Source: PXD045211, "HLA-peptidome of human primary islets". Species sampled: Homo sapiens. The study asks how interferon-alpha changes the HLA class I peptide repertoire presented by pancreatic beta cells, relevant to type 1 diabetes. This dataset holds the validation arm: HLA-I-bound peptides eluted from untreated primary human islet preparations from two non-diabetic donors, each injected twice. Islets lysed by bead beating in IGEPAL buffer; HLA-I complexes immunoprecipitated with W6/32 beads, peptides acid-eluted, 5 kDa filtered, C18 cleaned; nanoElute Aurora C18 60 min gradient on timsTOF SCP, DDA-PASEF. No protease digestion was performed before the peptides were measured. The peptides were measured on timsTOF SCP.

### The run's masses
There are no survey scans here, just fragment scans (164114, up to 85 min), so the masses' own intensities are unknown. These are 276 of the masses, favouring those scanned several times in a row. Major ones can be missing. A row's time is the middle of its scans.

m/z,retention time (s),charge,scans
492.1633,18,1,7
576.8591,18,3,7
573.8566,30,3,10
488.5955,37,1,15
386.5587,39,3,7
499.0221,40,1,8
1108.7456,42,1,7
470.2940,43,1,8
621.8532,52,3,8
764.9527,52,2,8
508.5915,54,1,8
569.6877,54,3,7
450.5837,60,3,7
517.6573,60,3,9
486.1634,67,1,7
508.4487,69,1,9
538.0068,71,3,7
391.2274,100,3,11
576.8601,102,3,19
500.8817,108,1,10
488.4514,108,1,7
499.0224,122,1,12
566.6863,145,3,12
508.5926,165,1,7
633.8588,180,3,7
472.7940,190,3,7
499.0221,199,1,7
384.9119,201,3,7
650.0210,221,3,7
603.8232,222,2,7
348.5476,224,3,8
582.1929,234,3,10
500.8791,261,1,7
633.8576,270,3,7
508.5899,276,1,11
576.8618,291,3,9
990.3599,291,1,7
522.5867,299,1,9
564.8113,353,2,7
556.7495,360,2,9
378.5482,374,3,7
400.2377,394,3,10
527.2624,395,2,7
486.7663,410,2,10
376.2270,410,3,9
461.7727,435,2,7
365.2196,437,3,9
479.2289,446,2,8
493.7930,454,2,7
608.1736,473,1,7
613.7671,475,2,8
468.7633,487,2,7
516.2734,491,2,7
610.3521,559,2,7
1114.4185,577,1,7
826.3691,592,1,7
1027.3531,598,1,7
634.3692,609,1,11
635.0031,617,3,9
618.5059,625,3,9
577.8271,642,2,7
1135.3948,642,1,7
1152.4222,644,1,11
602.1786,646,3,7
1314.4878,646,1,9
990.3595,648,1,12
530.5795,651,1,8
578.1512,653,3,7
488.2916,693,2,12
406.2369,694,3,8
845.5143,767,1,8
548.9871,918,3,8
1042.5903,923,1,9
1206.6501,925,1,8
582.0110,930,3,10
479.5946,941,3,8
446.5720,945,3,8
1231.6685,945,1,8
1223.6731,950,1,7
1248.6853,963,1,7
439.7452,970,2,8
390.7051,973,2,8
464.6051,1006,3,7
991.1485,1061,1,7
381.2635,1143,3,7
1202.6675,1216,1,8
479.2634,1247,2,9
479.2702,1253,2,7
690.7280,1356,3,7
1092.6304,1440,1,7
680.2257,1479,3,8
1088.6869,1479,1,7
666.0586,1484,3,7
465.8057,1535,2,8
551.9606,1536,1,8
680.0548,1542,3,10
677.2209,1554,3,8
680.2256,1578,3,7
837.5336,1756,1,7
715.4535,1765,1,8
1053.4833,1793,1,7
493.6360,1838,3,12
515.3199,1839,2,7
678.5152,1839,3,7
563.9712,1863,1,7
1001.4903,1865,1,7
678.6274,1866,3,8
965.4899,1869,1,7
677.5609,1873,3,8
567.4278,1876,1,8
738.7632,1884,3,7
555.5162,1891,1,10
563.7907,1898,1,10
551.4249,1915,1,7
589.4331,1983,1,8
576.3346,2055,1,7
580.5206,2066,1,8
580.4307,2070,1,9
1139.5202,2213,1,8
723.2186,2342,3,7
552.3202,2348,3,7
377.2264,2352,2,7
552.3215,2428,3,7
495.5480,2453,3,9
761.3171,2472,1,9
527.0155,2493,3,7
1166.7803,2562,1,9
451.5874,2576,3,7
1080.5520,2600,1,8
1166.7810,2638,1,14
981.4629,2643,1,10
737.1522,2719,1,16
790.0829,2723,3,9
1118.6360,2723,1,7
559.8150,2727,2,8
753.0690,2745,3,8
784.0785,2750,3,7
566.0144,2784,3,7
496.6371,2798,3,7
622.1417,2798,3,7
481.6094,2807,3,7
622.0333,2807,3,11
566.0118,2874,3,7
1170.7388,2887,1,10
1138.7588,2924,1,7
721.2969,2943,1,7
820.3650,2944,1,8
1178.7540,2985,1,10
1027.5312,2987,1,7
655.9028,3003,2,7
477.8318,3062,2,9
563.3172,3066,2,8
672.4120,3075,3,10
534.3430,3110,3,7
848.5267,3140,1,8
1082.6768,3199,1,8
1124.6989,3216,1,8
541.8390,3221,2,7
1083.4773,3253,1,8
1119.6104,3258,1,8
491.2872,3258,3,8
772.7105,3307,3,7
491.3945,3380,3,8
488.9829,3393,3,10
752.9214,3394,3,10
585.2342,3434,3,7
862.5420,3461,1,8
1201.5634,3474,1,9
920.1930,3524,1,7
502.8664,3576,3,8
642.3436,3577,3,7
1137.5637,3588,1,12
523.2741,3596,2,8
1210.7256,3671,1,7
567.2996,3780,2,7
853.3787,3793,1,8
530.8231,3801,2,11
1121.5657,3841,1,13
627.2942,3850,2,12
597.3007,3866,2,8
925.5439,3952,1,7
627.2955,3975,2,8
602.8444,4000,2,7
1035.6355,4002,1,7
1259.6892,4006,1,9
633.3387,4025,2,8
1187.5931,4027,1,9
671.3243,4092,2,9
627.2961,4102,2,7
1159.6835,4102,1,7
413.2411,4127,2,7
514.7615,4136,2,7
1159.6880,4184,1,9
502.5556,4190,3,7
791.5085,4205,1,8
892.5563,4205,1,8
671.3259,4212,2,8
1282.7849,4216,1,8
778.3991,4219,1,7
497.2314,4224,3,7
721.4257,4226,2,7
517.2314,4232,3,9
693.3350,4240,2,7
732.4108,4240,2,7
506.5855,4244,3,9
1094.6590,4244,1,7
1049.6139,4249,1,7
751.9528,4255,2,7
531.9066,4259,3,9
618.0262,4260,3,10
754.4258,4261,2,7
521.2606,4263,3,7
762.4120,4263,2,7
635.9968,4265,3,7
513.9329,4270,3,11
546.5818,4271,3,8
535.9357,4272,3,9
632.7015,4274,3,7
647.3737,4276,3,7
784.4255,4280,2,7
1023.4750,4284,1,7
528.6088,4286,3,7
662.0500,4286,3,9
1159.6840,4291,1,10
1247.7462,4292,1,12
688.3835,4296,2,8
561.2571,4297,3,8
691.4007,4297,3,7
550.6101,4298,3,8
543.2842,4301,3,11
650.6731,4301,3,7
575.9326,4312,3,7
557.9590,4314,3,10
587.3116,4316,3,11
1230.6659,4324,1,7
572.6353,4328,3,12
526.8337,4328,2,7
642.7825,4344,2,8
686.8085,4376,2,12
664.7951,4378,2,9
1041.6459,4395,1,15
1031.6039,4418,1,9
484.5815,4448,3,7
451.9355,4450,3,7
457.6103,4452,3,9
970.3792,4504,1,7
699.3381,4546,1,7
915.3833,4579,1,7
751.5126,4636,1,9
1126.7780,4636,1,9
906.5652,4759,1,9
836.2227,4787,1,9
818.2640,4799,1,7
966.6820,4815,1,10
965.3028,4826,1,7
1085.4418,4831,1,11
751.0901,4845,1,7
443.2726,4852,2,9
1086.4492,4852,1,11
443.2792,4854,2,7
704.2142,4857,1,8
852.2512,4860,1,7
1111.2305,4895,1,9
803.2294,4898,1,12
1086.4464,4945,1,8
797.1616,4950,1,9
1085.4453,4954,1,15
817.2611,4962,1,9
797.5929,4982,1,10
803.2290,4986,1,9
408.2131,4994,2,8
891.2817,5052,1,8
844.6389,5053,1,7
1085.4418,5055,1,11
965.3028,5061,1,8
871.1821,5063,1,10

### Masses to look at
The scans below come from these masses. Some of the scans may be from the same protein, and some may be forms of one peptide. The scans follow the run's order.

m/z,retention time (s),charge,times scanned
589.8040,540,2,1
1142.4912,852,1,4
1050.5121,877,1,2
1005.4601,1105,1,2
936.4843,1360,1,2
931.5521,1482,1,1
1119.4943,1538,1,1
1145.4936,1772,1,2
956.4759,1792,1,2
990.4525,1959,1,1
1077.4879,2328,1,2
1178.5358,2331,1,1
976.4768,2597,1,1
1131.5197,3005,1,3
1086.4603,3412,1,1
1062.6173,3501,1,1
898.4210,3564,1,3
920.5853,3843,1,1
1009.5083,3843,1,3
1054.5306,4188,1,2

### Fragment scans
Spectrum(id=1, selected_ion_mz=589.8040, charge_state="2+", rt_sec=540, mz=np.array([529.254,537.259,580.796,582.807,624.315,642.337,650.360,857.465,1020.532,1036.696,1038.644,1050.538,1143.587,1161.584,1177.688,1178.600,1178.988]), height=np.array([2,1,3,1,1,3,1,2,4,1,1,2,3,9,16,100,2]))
Candidates, best first: {"GTYSKIMNHK": "90%"}
Protein: Rho-associated protein kinase 1 (ROCK1, Q13464)
Peak annotations:
529.254 y4
537.259 b5
580.796 precursor-H2O 2+
642.337 y5
650.360 b6
857.465 y7
1020.532 y8
1178.600 precursor

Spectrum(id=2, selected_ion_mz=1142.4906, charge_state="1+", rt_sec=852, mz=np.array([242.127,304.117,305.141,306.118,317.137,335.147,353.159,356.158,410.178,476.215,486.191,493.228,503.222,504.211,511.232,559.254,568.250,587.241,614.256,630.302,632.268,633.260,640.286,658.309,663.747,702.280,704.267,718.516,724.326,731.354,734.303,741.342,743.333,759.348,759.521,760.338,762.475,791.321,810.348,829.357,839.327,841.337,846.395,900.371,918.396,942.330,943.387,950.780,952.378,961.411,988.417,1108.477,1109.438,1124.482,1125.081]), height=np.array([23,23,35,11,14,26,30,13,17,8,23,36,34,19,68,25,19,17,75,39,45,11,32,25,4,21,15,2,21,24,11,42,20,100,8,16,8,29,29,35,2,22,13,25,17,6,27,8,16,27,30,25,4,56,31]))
Candidates, best first: {"HSQGTFTSDY": "99%"}
Protein: Pro-glucagon (GCG, P01275)
Peak annotations:
304.117 int(TSD)
353.159 b3
410.178 b4
493.228 b5-H2O
511.232 b5
614.256 y5-H2O
630.302 a6
632.268 y5
640.286 b6-H2O
658.309 b6
731.354 a7
741.342 b7-H2O
759.348 b7
829.357 b8-NH3
846.395 b8
900.371 y8-H2O
918.396 y8
943.387 b9-H2O
961.411 b9
988.417 y9-NH3
1124.482 precursor-H2O

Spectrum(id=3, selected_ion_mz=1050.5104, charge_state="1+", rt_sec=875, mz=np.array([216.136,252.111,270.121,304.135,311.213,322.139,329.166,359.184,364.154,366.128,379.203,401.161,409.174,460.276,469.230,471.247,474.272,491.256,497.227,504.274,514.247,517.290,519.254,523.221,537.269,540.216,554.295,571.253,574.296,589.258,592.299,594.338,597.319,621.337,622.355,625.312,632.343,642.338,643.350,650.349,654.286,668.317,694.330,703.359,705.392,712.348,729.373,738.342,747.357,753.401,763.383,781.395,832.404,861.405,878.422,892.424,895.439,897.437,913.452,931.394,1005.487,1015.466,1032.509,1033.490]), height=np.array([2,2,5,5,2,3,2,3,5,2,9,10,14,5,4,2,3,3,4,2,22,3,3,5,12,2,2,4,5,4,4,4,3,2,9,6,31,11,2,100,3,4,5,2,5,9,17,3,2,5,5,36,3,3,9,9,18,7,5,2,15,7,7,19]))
Relative to scan 1, the neutral mass is about 128.09 Da lighter. The peaks in common include that scan's b5 and b6. Shifted by that mass: scan 1's y4 to 401.161 (y3 here), y5 to 514.247 (y4 here), y7 to 729.373 (y6 here).
Candidates, best first: {"GTYSKIMNH": "99%"}
Protein: Rho-associated protein kinase 1 (ROCK1, Q13464)
Peak annotations:
216.136 int(SK)
252.111 y2-H2O
270.121 y2
322.139 b3
379.203 int(YSK)
401.161 y3
409.174 b4
497.227 y4-NH3
514.247 y4
519.254 b5-H2O
537.269 b5
622.355 a6
625.312 y5-NH3
632.343 b6-H2O
642.338 y5
643.350 y5 M+1
650.349 b6
712.348 y6-NH3
729.373 y6
753.401 a7
763.383 b7-H2O
781.395 b7
878.422 b8-NH3
895.439 b8
1032.509 precursor-H2O
1033.490 precursor-NH3

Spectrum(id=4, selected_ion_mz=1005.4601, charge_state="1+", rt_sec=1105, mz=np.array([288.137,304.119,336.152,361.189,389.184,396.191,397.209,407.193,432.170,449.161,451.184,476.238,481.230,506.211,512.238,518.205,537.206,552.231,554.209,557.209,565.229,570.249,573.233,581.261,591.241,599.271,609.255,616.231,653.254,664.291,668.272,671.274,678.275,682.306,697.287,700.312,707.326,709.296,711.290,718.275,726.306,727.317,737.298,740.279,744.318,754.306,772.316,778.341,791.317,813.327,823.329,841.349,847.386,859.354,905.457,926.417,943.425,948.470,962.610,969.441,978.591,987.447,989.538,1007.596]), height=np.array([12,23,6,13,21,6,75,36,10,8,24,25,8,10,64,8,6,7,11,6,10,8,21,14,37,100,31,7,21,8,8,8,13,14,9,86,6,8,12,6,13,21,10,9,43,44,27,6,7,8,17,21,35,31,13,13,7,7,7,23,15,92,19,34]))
Candidates, best first: {"GTFTSDYSK": "99%"}
Protein: Pro-glucagon (GCG, P01275)
Peak annotations:
304.119 int(TSD)
336.152 int(FTS)
389.184 b4-H2O
397.209 y3
407.193 b4
451.184 int(FTSD)
512.238 y4
581.261 y5-H2O
591.241 b6-H2O
599.271 y5
609.255 b6
682.306 y6-H2O
700.312 y6
744.318 a7
754.306 b7-H2O
772.316 b7
841.349 b8-H2O
847.386 y7
859.354 b8
987.447 precursor-H2O

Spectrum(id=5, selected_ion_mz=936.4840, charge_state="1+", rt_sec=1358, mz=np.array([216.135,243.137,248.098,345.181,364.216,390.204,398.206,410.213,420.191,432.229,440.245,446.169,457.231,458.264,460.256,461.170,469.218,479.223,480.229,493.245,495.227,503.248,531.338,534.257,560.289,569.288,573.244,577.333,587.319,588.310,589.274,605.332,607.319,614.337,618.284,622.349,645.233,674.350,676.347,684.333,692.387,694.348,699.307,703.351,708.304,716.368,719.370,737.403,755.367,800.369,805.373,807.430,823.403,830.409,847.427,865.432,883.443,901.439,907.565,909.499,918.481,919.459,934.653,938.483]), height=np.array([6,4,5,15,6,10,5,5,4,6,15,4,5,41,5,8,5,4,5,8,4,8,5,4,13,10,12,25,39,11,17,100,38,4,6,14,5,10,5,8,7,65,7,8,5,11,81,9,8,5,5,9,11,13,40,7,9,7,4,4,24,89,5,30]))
Candidates, best first: {"IESKFNQA": "99%"}
Protein: DNA-directed RNA polymerase II subunit RPB1 (POLR2A, P24928)
Peak annotations:
216.135 int(SK)
243.137 b2
345.181 int(ESK)
440.245 b4-H2O
458.264 b4
479.223 y4
577.333 a5
587.319 b5-H2O
588.310 b5-NH3
605.332 b5
607.319 y5
676.347 y6-H2O
694.348 y6
719.370 b6
805.373 y7-H2O
823.403 y7
830.409 b7-NH3
847.427 b7
918.481 precursor-H2O
919.459 precursor-NH3

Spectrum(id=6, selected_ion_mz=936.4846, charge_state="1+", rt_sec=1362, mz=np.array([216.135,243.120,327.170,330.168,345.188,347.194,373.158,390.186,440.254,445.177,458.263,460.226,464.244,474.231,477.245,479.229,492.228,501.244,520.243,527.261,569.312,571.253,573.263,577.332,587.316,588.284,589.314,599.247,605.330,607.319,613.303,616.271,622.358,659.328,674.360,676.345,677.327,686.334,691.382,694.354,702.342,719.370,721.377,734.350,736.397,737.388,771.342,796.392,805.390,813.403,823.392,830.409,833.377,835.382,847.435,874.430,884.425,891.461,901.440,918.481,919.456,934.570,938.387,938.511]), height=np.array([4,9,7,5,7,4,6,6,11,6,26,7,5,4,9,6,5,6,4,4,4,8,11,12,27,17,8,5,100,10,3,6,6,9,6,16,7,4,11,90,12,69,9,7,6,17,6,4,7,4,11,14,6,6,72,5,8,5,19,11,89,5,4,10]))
The same precursor as scan 5 and at about the same time. Shared peaks include scan 5's b4, b5, b6, b7, y4, y5, y6 and y7.
Candidates, best first: {"IESKFNQA": "99%"}
Protein: DNA-directed RNA polymerase II subunit RPB1 (POLR2A, P24928)
Peak annotations:
216.135 int(SK)
330.168 b3
440.254 b4-H2O
458.263 b4
477.245 int(SKFN)
479.229 y4
577.332 a5
587.316 b5-H2O
605.330 b5
607.319 y5
676.345 y6-H2O
677.327 y6-NH3
691.382 a6
694.354 y6
702.342 b6-NH3
719.370 b6
805.390 y7-H2O
823.392 y7
830.409 b7-NH3
847.435 b7
918.481 precursor-H2O
919.456 precursor-NH3

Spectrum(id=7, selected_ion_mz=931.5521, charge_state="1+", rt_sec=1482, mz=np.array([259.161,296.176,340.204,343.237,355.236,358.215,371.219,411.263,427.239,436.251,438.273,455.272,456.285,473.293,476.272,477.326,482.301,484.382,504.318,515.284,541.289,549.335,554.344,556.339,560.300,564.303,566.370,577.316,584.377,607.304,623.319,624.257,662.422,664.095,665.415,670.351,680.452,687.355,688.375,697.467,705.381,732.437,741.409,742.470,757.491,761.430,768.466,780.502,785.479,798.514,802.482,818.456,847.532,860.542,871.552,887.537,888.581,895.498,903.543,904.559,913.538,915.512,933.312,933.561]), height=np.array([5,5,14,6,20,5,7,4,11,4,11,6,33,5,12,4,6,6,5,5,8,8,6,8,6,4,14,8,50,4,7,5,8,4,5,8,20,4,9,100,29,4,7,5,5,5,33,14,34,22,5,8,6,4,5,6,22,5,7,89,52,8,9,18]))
Candidates, best first: {"LIQTKITD": "98%"}
Protein: Pro-glucagon (GCG, P01275)
Peak annotations:
340.204 int(QTK-H2O)
343.237 int(TKI)
355.236 b3
358.215 int(QTK)
438.273 b4-H2O
456.285 b4
476.272 y4
560.300 y5-NH3
566.370 b5-H2O
577.316 y5
584.377 b5
680.452 b6-NH3
687.355 y6-H2O
697.467 b6
705.381 y6
780.502 b7-H2O
798.514 b7
818.456 y7
913.538 precursor-H2O

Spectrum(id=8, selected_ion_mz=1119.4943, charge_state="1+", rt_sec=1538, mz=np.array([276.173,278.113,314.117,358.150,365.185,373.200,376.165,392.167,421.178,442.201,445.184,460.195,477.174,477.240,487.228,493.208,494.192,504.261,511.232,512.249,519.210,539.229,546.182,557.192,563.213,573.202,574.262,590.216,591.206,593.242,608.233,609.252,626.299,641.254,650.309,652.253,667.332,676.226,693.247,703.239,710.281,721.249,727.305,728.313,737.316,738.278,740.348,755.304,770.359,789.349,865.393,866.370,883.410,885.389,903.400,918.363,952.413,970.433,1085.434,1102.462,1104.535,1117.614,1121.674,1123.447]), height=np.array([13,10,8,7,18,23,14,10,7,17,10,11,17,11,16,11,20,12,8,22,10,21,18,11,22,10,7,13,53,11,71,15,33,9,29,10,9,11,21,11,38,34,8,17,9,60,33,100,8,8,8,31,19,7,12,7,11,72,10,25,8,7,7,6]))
Candidates, best first: {"SEYNNFKSM": "99%"}
Protein: DNA-directed RNA polymerase II subunit RPB1 (POLR2A, P24928)
Peak annotations:
276.173 int(FK)
278.113 int(YN)
365.185 y3
376.165 int(NNF)
477.174 b4-NH3
494.192 b4
504.261 int(NNFK)
512.249 y4
539.229 int(YNNF)
590.216 b5-H2O
591.206 b5-NH3
608.233 b5
626.299 y5
727.305 a6
738.278 b6-NH3
740.348 y6
755.304 b6
865.393 b7-H2O
866.370 b7-NH3
883.410 b7
885.389 y7-H2O
903.400 y7
952.413 b8-H2O
970.433 b8
1102.462 precursor-NH3

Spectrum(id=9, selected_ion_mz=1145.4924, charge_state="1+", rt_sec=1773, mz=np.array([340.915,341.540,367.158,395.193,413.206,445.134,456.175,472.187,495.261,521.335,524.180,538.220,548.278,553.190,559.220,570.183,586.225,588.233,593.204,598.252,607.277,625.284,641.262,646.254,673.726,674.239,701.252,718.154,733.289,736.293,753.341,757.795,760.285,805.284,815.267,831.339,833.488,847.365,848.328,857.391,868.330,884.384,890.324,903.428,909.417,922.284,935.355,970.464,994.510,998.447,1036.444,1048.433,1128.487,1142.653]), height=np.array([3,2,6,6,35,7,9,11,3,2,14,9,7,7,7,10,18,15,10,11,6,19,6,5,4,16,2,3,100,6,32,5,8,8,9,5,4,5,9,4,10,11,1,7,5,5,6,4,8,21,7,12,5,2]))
Candidates, best first: {"PLSDPDQMNE": "99%"}
Protein: Pro-glucagon (GCG, P01275)
Peak annotations:
413.206 b4
456.175 int(DPDQ)
472.187 int(PDQM)
586.225 int(PDQMN)
607.277 b6-H2O
625.284 b6
733.289 y6
753.341 b7
848.328 y7
884.384 b8
935.355 y8
998.447 b9
1048.433 y9
1128.487 precursor-NH3

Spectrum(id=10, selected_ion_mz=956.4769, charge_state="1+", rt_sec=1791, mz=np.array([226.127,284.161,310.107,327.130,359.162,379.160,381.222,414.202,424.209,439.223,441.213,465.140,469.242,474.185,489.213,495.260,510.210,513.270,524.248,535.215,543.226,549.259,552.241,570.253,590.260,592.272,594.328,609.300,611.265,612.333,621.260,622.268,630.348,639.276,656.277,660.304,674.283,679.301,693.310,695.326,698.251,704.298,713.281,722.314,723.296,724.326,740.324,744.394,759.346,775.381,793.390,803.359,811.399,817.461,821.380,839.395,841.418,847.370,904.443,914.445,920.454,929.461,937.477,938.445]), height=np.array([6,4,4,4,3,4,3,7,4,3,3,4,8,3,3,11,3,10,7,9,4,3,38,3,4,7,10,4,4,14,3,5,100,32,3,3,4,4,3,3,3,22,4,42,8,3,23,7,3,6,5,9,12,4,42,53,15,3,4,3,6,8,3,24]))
Candidates, best first: {"DPNPQSTVV": "99%"}
Protein: DNA-directed RNA polymerase II subunit RPB1 (POLR2A, P24928)
Peak annotations:
327.130 b3
414.202 int(PQST)
513.270 int(PQSTV)
524.248 a5
535.215 b5-NH3
552.241 b5
612.333 y6-H2O
621.260 b6-H2O
630.348 y6
639.276 b6
722.314 b7-H2O
723.296 b7-NH3
740.324 b7
744.394 y7
811.399 a8
821.380 b8-H2O
839.395 b8
938.445 precursor-H2O

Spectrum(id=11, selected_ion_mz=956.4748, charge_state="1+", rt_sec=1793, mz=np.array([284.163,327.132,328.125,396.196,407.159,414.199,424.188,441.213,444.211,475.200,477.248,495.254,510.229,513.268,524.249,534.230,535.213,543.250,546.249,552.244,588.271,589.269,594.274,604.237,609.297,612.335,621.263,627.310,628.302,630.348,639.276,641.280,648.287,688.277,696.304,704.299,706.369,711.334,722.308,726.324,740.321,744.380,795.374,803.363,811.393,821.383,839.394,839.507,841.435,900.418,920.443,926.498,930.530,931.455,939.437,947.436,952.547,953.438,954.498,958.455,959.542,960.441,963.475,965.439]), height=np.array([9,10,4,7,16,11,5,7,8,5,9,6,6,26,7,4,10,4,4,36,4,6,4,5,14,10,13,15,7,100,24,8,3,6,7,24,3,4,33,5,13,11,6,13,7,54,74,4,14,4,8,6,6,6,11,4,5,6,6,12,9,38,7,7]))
The same precursor as scan 10 and at about the same time. Recurring here: scan 10's b3, b5, b6, b7, b8 and y6.
Candidates, best first: {"DPNPQSTVV": "99%"}
Protein: DNA-directed RNA polymerase II subunit RPB1 (POLR2A, P24928)
Peak annotations:
327.132 b3
396.196 a4
407.159 b4-NH3
414.199 int(PQST)
424.188 b4
513.268 int(PQSTV)
524.249 a5
534.230 b5-H2O
535.213 b5-NH3
552.244 b5
612.335 y6-H2O
621.263 b6-H2O
630.348 y6
639.276 b6
722.308 b7-H2O
740.321 b7
811.393 a8
821.383 b8-H2O
839.394 b8
841.435 y8
939.437 precursor-NH3

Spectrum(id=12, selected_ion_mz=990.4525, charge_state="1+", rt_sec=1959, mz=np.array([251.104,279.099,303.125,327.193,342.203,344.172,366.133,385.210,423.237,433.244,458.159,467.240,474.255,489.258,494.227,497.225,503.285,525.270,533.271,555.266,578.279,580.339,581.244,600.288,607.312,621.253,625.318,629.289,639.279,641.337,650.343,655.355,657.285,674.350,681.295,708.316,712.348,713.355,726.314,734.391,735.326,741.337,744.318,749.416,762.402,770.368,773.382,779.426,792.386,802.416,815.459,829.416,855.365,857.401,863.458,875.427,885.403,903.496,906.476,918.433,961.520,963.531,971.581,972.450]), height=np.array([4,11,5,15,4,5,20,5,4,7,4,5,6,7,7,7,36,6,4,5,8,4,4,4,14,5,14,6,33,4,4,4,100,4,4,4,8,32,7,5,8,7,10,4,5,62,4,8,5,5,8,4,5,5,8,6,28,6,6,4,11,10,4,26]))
Candidates, best first: {"DYSKYLDS": "99%"}
Protein: Pro-glucagon (GCG, P01275)
Peak annotations:
251.104 a2
279.099 b2
366.133 b3
494.227 b4
497.225 y4
607.312 y5-H2O
625.318 y5
629.289 a5
639.279 b5-H2O
657.285 b5
712.348 y6
770.368 b6
857.401 y7-H2O
875.427 y7
885.403 b7
972.450 precursor-H2O

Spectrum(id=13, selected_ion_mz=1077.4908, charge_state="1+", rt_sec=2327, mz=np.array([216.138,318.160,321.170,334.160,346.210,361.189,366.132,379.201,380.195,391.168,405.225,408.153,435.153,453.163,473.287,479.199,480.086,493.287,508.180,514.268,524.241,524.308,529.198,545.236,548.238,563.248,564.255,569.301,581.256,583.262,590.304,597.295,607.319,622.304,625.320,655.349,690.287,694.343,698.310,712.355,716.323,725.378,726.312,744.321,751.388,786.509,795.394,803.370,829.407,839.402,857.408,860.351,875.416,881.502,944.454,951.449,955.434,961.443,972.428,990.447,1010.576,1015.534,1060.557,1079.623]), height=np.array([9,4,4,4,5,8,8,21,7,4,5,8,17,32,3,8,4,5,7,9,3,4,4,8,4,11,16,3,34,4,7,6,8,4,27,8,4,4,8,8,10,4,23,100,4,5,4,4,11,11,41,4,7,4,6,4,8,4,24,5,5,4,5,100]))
Compared with scan 12, the neutral mass is about 87.04 Da heavier. Shared peaks include scan 12's y5, y6 and y7. Moved by the same mass: scan 12's b2 to 366.132 (b3 here), b3 to 453.163 (b4 here), b4 to 581.256 (b5 here), b5 to 744.321 (b6 here), b6 to 857.408 (b7 here).
Candidates, best first: {"SDYSKYLDS": "99%"}
Protein: Pro-glucagon (GCG, P01275)
Peak annotations:
216.138 int(SK)
334.160 y3
361.189 int(YSK-H2O)
366.132 b3
379.201 int(YSK)
435.153 b4-H2O
453.163 b4
563.248 b5-H2O
581.256 b5
607.319 y5-H2O
625.320 y5
694.343 y6-H2O
712.355 y6
716.323 a6
726.312 b6-H2O
744.321 b6
829.407 a7
839.402 b7-H2O
857.408 b7
875.416 y7
972.428 b8
990.447 y8

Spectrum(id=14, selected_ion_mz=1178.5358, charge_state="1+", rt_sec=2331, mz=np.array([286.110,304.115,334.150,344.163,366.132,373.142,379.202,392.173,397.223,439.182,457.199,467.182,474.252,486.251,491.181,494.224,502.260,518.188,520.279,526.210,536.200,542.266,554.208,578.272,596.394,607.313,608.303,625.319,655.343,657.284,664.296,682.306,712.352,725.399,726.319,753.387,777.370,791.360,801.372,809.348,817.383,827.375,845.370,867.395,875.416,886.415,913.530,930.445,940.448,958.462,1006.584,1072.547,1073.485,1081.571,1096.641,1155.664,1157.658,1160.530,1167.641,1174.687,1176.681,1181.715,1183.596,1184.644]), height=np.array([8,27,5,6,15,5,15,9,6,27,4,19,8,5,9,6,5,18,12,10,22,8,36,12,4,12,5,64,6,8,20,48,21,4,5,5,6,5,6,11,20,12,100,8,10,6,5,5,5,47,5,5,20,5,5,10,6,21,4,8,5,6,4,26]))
Against scan 13, the neutral mass is about 101.05 Da heavier. Shared peaks include that scan's y5, y6 and y7. Shifted by that mass: that scan's b3 to 467.182 (b4 here), b4 to 554.208 (b5 here), b5 to 682.306 (b6 here), b6 to 845.370 (b7 here), b7 to 958.462 (b8 here).
Candidates, best first: {"TSDYSKYLDS": "99%"}
Protein: Pro-glucagon (GCG, P01275)
Peak annotations:
304.115 b3
366.132 int(SDY)
379.202 int(YSK)
439.182 a4
467.182 b4
494.224 int(DYSK)
520.279 int(KYLD)
526.210 a5
536.200 b5-H2O
542.266 int(YSKY)
554.208 b5
607.313 y5-H2O
608.303 y5-NH3
625.319 y5
664.296 b6-H2O
682.306 b6
712.352 y6
817.383 a7
827.375 b7-H2O
845.370 b7
875.416 y7
940.448 b8-H2O
958.462 b8
1073.485 b9
1160.530 precursor-H2O

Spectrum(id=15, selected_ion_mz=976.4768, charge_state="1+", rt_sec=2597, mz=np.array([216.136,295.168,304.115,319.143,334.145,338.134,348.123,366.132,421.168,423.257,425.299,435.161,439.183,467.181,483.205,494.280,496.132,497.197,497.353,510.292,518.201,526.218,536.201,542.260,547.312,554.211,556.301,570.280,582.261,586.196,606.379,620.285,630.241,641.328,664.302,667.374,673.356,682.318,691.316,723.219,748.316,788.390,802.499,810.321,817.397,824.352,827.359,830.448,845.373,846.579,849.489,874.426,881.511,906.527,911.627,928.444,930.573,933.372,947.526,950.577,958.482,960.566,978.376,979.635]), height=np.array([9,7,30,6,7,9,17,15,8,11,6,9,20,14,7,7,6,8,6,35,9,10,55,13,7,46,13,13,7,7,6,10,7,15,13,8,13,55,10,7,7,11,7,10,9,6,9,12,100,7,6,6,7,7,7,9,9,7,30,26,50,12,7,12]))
Against scan 14, this peptide measures about 202.06 Da lighter. Recurring here: scan 14's b3, b4, b5, b6 and b7. Moved by the same mass: scan 14's y5 to 423.257 (y3 here), y6 to 510.292 (y4 here), y7 to 673.356 (y5 here).
Candidates, best first: {"TSDYSKYL": "99%"}
Protein: Pro-glucagon (GCG, P01275)
Peak annotations:
216.136 int(SK)
295.168 y2
304.115 b3
348.123 int(SDY-H2O)
366.132 int(SDY)
423.257 y3
439.183 a4
467.181 b4
510.292 y4
526.218 a5
536.201 b5-H2O
542.260 int(YSKY)
554.211 b5
664.302 b6-H2O
673.356 y5
682.318 b6
788.390 y6
827.359 b7-H2O
845.373 b7
958.482 precursor-H2O

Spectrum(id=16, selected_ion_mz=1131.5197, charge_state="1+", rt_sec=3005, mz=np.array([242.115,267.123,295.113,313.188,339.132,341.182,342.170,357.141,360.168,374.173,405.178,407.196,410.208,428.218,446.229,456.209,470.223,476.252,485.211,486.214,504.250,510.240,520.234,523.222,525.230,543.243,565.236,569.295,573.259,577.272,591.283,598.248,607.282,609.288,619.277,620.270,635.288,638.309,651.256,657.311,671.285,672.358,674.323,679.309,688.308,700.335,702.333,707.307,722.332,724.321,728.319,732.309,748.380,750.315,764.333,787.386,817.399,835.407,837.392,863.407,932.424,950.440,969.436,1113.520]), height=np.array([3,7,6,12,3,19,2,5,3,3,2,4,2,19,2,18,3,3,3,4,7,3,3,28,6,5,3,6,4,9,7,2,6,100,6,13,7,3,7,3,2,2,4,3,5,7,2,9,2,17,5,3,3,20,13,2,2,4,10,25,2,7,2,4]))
Candidates, best first: {"YMIDPSGVSY": "99%"}
Protein: Proteasome subunit alpha type-3 (PSMA3, P25788)
Peak annotations:
242.115 int(PSG)
267.123 a2
295.113 b2
341.182 int(PSGV)
357.141 int(DPSG)
407.196 y4-H2O
428.218 int(PSGVS)
523.222 b4
591.283 y6-H2O
609.288 y6
620.270 b5
679.309 a6
707.307 b6
724.321 y7
764.333 b7
835.407 a8
837.392 y8
863.407 b8
932.424 b9-H2O
950.440 b9
1113.520 precursor-H2O

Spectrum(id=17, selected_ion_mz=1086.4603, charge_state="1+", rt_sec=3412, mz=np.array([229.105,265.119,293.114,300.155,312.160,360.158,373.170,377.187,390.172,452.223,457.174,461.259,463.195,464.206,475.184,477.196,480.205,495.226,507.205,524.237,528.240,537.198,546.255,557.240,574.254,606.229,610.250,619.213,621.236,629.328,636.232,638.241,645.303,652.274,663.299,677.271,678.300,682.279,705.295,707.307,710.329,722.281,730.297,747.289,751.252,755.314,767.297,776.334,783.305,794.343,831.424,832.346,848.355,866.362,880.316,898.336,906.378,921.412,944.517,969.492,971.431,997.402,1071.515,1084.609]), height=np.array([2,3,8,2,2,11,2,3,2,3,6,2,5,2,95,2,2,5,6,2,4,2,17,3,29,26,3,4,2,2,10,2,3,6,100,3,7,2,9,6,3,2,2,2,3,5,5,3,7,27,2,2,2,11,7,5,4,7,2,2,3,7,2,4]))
Candidates, best first: {"YEMPDFDVA": "99%"}
Protein: DNA-directed RNA polymerase II subunit RPB1 (POLR2A, P24928)
Peak annotations:
265.119 a2
293.114 b2
360.158 int(PDF)
475.184 int(PDFD)
477.196 int(DFDV)
574.254 int(PDFDV)
636.232 b5
663.299 y6
755.314 a6
776.334 y7-H2O
783.305 b6
794.343 y7
880.316 b7-H2O
898.336 b7
997.402 b8

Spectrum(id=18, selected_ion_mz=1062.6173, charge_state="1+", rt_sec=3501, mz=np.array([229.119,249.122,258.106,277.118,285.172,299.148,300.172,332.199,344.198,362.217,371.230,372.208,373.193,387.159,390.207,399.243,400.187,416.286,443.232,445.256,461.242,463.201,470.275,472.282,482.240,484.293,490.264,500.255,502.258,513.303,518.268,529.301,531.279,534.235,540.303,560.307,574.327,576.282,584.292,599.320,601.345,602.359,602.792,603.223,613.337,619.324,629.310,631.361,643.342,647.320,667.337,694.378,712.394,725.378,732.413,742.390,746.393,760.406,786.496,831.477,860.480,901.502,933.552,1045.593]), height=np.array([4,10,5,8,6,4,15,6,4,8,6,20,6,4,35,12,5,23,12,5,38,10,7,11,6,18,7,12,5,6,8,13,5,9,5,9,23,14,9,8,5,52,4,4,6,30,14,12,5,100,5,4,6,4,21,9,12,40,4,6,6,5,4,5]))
Candidates, best first: {"EFIAWLVKG": "95%"}
Protein: Pro-glucagon (GCG, P01275)
Peak annotations:
249.122 a2
277.118 b2
300.172 int(WL)
332.199 int(FIA)
362.217 a3
390.207 b3
399.243 int(WLV)
416.286 y4
443.232 b4-H2O
461.242 b4
470.275 int(AWLV)
484.293 int(IAWL)
602.359 y5
619.324 a5
629.310 b5-H2O
647.320 b5
732.413 a6
742.390 b6-H2O
760.406 b6
786.496 y7
933.552 y8
1045.593 precursor-NH3

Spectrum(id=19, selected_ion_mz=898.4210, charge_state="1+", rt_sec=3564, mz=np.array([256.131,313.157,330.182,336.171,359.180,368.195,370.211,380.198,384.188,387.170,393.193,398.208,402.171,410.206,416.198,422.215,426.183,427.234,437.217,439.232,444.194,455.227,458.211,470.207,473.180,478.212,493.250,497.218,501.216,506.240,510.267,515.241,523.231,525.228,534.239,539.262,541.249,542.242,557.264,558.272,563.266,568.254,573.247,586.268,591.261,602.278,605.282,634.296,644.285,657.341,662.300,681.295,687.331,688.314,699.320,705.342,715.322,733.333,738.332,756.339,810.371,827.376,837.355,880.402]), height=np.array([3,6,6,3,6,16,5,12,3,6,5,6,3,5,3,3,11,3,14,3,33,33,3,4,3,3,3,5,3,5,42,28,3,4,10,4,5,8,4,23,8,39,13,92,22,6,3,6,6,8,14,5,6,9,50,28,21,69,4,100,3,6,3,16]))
Candidates, best first: {"AAGPTGMFF": "99%"}
Protein: DNA-directed RNA polymerase II subunit RPB1 (POLR2A, P24928)
Peak annotations:
256.131 int(GPT)
313.157 y2
370.211 a5
380.198 b5-H2O
387.170 int(PTGM)
398.208 b5
426.183 y3-H2O
427.234 a6
437.217 b6-H2O
444.194 y3
455.227 b6
501.216 y4
534.239 int(PTGMF)
558.272 a7
568.254 b7-H2O
586.268 b7
602.278 y5
681.295 y6-H2O
699.320 y6
705.342 a8
715.322 b8-H2O
733.333 b8
738.332 y7-H2O
756.339 y7
827.376 y8
880.402 precursor-H2O

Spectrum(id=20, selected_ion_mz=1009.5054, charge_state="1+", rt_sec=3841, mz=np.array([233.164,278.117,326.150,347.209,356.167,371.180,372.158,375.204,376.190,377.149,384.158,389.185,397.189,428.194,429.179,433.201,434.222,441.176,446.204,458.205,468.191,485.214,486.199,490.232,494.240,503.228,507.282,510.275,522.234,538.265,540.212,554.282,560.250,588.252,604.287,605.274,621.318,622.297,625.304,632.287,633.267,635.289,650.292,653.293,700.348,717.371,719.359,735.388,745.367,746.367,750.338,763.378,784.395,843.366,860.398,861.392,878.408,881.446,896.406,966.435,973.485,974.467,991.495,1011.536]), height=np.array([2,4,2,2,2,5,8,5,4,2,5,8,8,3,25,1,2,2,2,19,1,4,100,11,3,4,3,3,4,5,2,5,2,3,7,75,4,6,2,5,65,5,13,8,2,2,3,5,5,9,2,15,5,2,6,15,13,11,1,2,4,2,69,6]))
Candidates, best first: {"QPYGGFLDI": "99%"}
Protein: Cyclin-G-associated kinase (GAK, O14976)
Peak annotations:
278.117 int(YGG)
375.204 int(GGFL)
376.190 int(FLD)
389.185 b3
428.194 b4-H2O
429.179 b4-NH3
446.204 b4
485.214 b5-H2O
486.199 b5-NH3
503.228 b5
507.282 y4
522.234 int(PYGGF)
621.318 y6
622.297 a6
632.287 b6-H2O
633.267 b6-NH3
650.292 b6
735.388 a7
745.367 b7-H2O
746.367 b7-NH3
763.378 b7
784.395 y7
860.398 b8-H2O
861.392 b8-NH3
878.408 b8
881.446 y8
991.495 precursor-H2O

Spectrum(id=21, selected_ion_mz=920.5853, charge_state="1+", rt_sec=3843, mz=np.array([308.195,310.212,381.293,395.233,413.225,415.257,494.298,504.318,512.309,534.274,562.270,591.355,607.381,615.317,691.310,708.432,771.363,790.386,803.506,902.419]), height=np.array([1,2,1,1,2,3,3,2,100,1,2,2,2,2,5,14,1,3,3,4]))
Candidates, best first: {"VLPVPPLSV": "99%"}
Protein: DNA-directed RNA polymerase II subunit RPB1 (POLR2A, P24928)
Peak annotations:
308.195 int(PPL)
310.212 b3
395.233 int(PPLS)
415.257 y4
494.298 y5-H2O
504.318 int(PVPPL)
512.309 y5
591.355 int(PVPPLS)
708.432 y7
803.506 b8

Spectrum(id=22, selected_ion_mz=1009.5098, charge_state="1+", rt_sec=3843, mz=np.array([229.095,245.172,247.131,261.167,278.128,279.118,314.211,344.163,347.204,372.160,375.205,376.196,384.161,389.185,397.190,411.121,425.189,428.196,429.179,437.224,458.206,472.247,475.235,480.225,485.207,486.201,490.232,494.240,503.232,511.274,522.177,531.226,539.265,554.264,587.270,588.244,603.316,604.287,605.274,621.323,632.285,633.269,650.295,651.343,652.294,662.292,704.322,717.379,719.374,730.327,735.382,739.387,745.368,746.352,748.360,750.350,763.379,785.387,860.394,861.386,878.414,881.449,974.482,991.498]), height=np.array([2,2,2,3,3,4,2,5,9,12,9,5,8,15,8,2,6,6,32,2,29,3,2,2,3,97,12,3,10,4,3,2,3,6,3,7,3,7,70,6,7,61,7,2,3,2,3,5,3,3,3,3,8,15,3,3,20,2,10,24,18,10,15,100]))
The same precursor as scan 20 and at about the same time. The peaks in common include scan 20's b3, b5, b6, b7, b8, y6 and y8.
Candidates, best first: {"QPYGGFLDI": "99%"}
Protein: Cyclin-G-associated kinase (GAK, O14976)
Peak annotations:
247.131 y2
261.167 int(FL)
375.205 int(GGFL)
376.196 int(FLD)
389.185 b3
425.189 int(YGGF)
428.196 b4-H2O
429.179 b4-NH3
475.235 a5
485.207 b5-H2O
486.201 b5-NH3
503.232 b5
603.316 y6-H2O
621.323 y6
632.285 b6-H2O
633.269 b6-NH3
650.295 b6
735.382 a7
745.368 b7-H2O
746.352 b7-NH3
763.379 b7
860.394 b8-H2O
861.386 b8-NH3
878.414 b8
881.449 y8
991.498 precursor-H2O

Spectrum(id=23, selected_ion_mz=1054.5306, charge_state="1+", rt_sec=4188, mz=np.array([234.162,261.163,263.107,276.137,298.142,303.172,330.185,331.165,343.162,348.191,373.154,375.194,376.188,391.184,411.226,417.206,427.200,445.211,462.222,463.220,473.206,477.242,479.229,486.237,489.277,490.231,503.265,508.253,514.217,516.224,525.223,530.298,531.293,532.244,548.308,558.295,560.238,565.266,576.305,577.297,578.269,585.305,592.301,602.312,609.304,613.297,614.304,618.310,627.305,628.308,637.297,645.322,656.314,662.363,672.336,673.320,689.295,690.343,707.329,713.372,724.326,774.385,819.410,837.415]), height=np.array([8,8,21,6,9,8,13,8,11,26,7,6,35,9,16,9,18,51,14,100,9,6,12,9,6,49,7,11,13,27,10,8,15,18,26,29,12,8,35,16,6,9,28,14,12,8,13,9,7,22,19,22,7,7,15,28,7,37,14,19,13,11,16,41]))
Candidates, best first: {"SLFDLNFQA": "99%"}
Protein: NAD(P)H dehydrogenase [quinone] 1 (NQO1, P15559)
Peak annotations:
343.162 int(DLN)
348.191 b3
376.188 int(LFD)
445.211 b4-H2O
463.220 b4
479.229 y4
489.277 int(LFDL)
490.231 int(FDLN)
503.265 int(LNFQ)
548.308 a5
558.295 b5-H2O
576.305 b5
592.301 y5
672.336 b6-H2O
673.320 b6-NH3
690.343 b6
707.329 y6
819.410 b7-H2O
837.415 b7

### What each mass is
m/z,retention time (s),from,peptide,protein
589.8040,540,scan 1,GTYSKIMNHK,ROCK1
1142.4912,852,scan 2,HSQGTFTSDY,GCG
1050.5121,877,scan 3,GTYSKIMNH,ROCK1
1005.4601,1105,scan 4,GTFTSDYSK,GCG
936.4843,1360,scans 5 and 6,IESKFNQA,POLR2A
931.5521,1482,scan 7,LIQTKITD,GCG
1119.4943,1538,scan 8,SEYNNFKSM,POLR2A
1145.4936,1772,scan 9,PLSDPDQMNE,GCG
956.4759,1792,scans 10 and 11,DPNPQSTVV,POLR2A
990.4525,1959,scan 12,DYSKYLDS,GCG
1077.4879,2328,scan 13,SDYSKYLDS,GCG
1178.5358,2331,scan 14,TSDYSKYLDS,GCG
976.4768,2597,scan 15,TSDYSKYL,GCG
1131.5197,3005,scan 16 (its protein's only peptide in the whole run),YMIDPSGVSY,PSMA3 (rests on one peptide)
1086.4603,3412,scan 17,YEMPDFDVA,POLR2A
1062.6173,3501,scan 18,EFIAWLVKG,GCG
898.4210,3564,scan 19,AAGPTGMFF,POLR2A
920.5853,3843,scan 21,VLPVPPLSV,POLR2A
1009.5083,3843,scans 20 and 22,QPYGGFLDI,GAK
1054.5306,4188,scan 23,SLFDLNFQA,NQO1

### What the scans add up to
- Scans 1 and 3: 2 peptides of Rho-associated protein kinase 1 (ROCK1, Q13464). These scans cover residues 285-294 of its 1354 residues.
- Scans 2, 4, 7, 9, 12, 13, 14, 15 and 18: 9 peptides of Pro-glucagon (GCG, P01275). These scans cover residues 40-49, 53-68, 118-126 and 171-178 of its 180 residues.
- Scans 5, 6, 8, 10, 11, 17, 19 and 21: 6 peptides of DNA-directed RNA polymerase II subunit RPB1 (POLR2A, P24928). These scans cover residues 252-260, 761-769, 1072-1079, 1178-1186, 1197-1205 and 1495-1503 of its 1970 residues.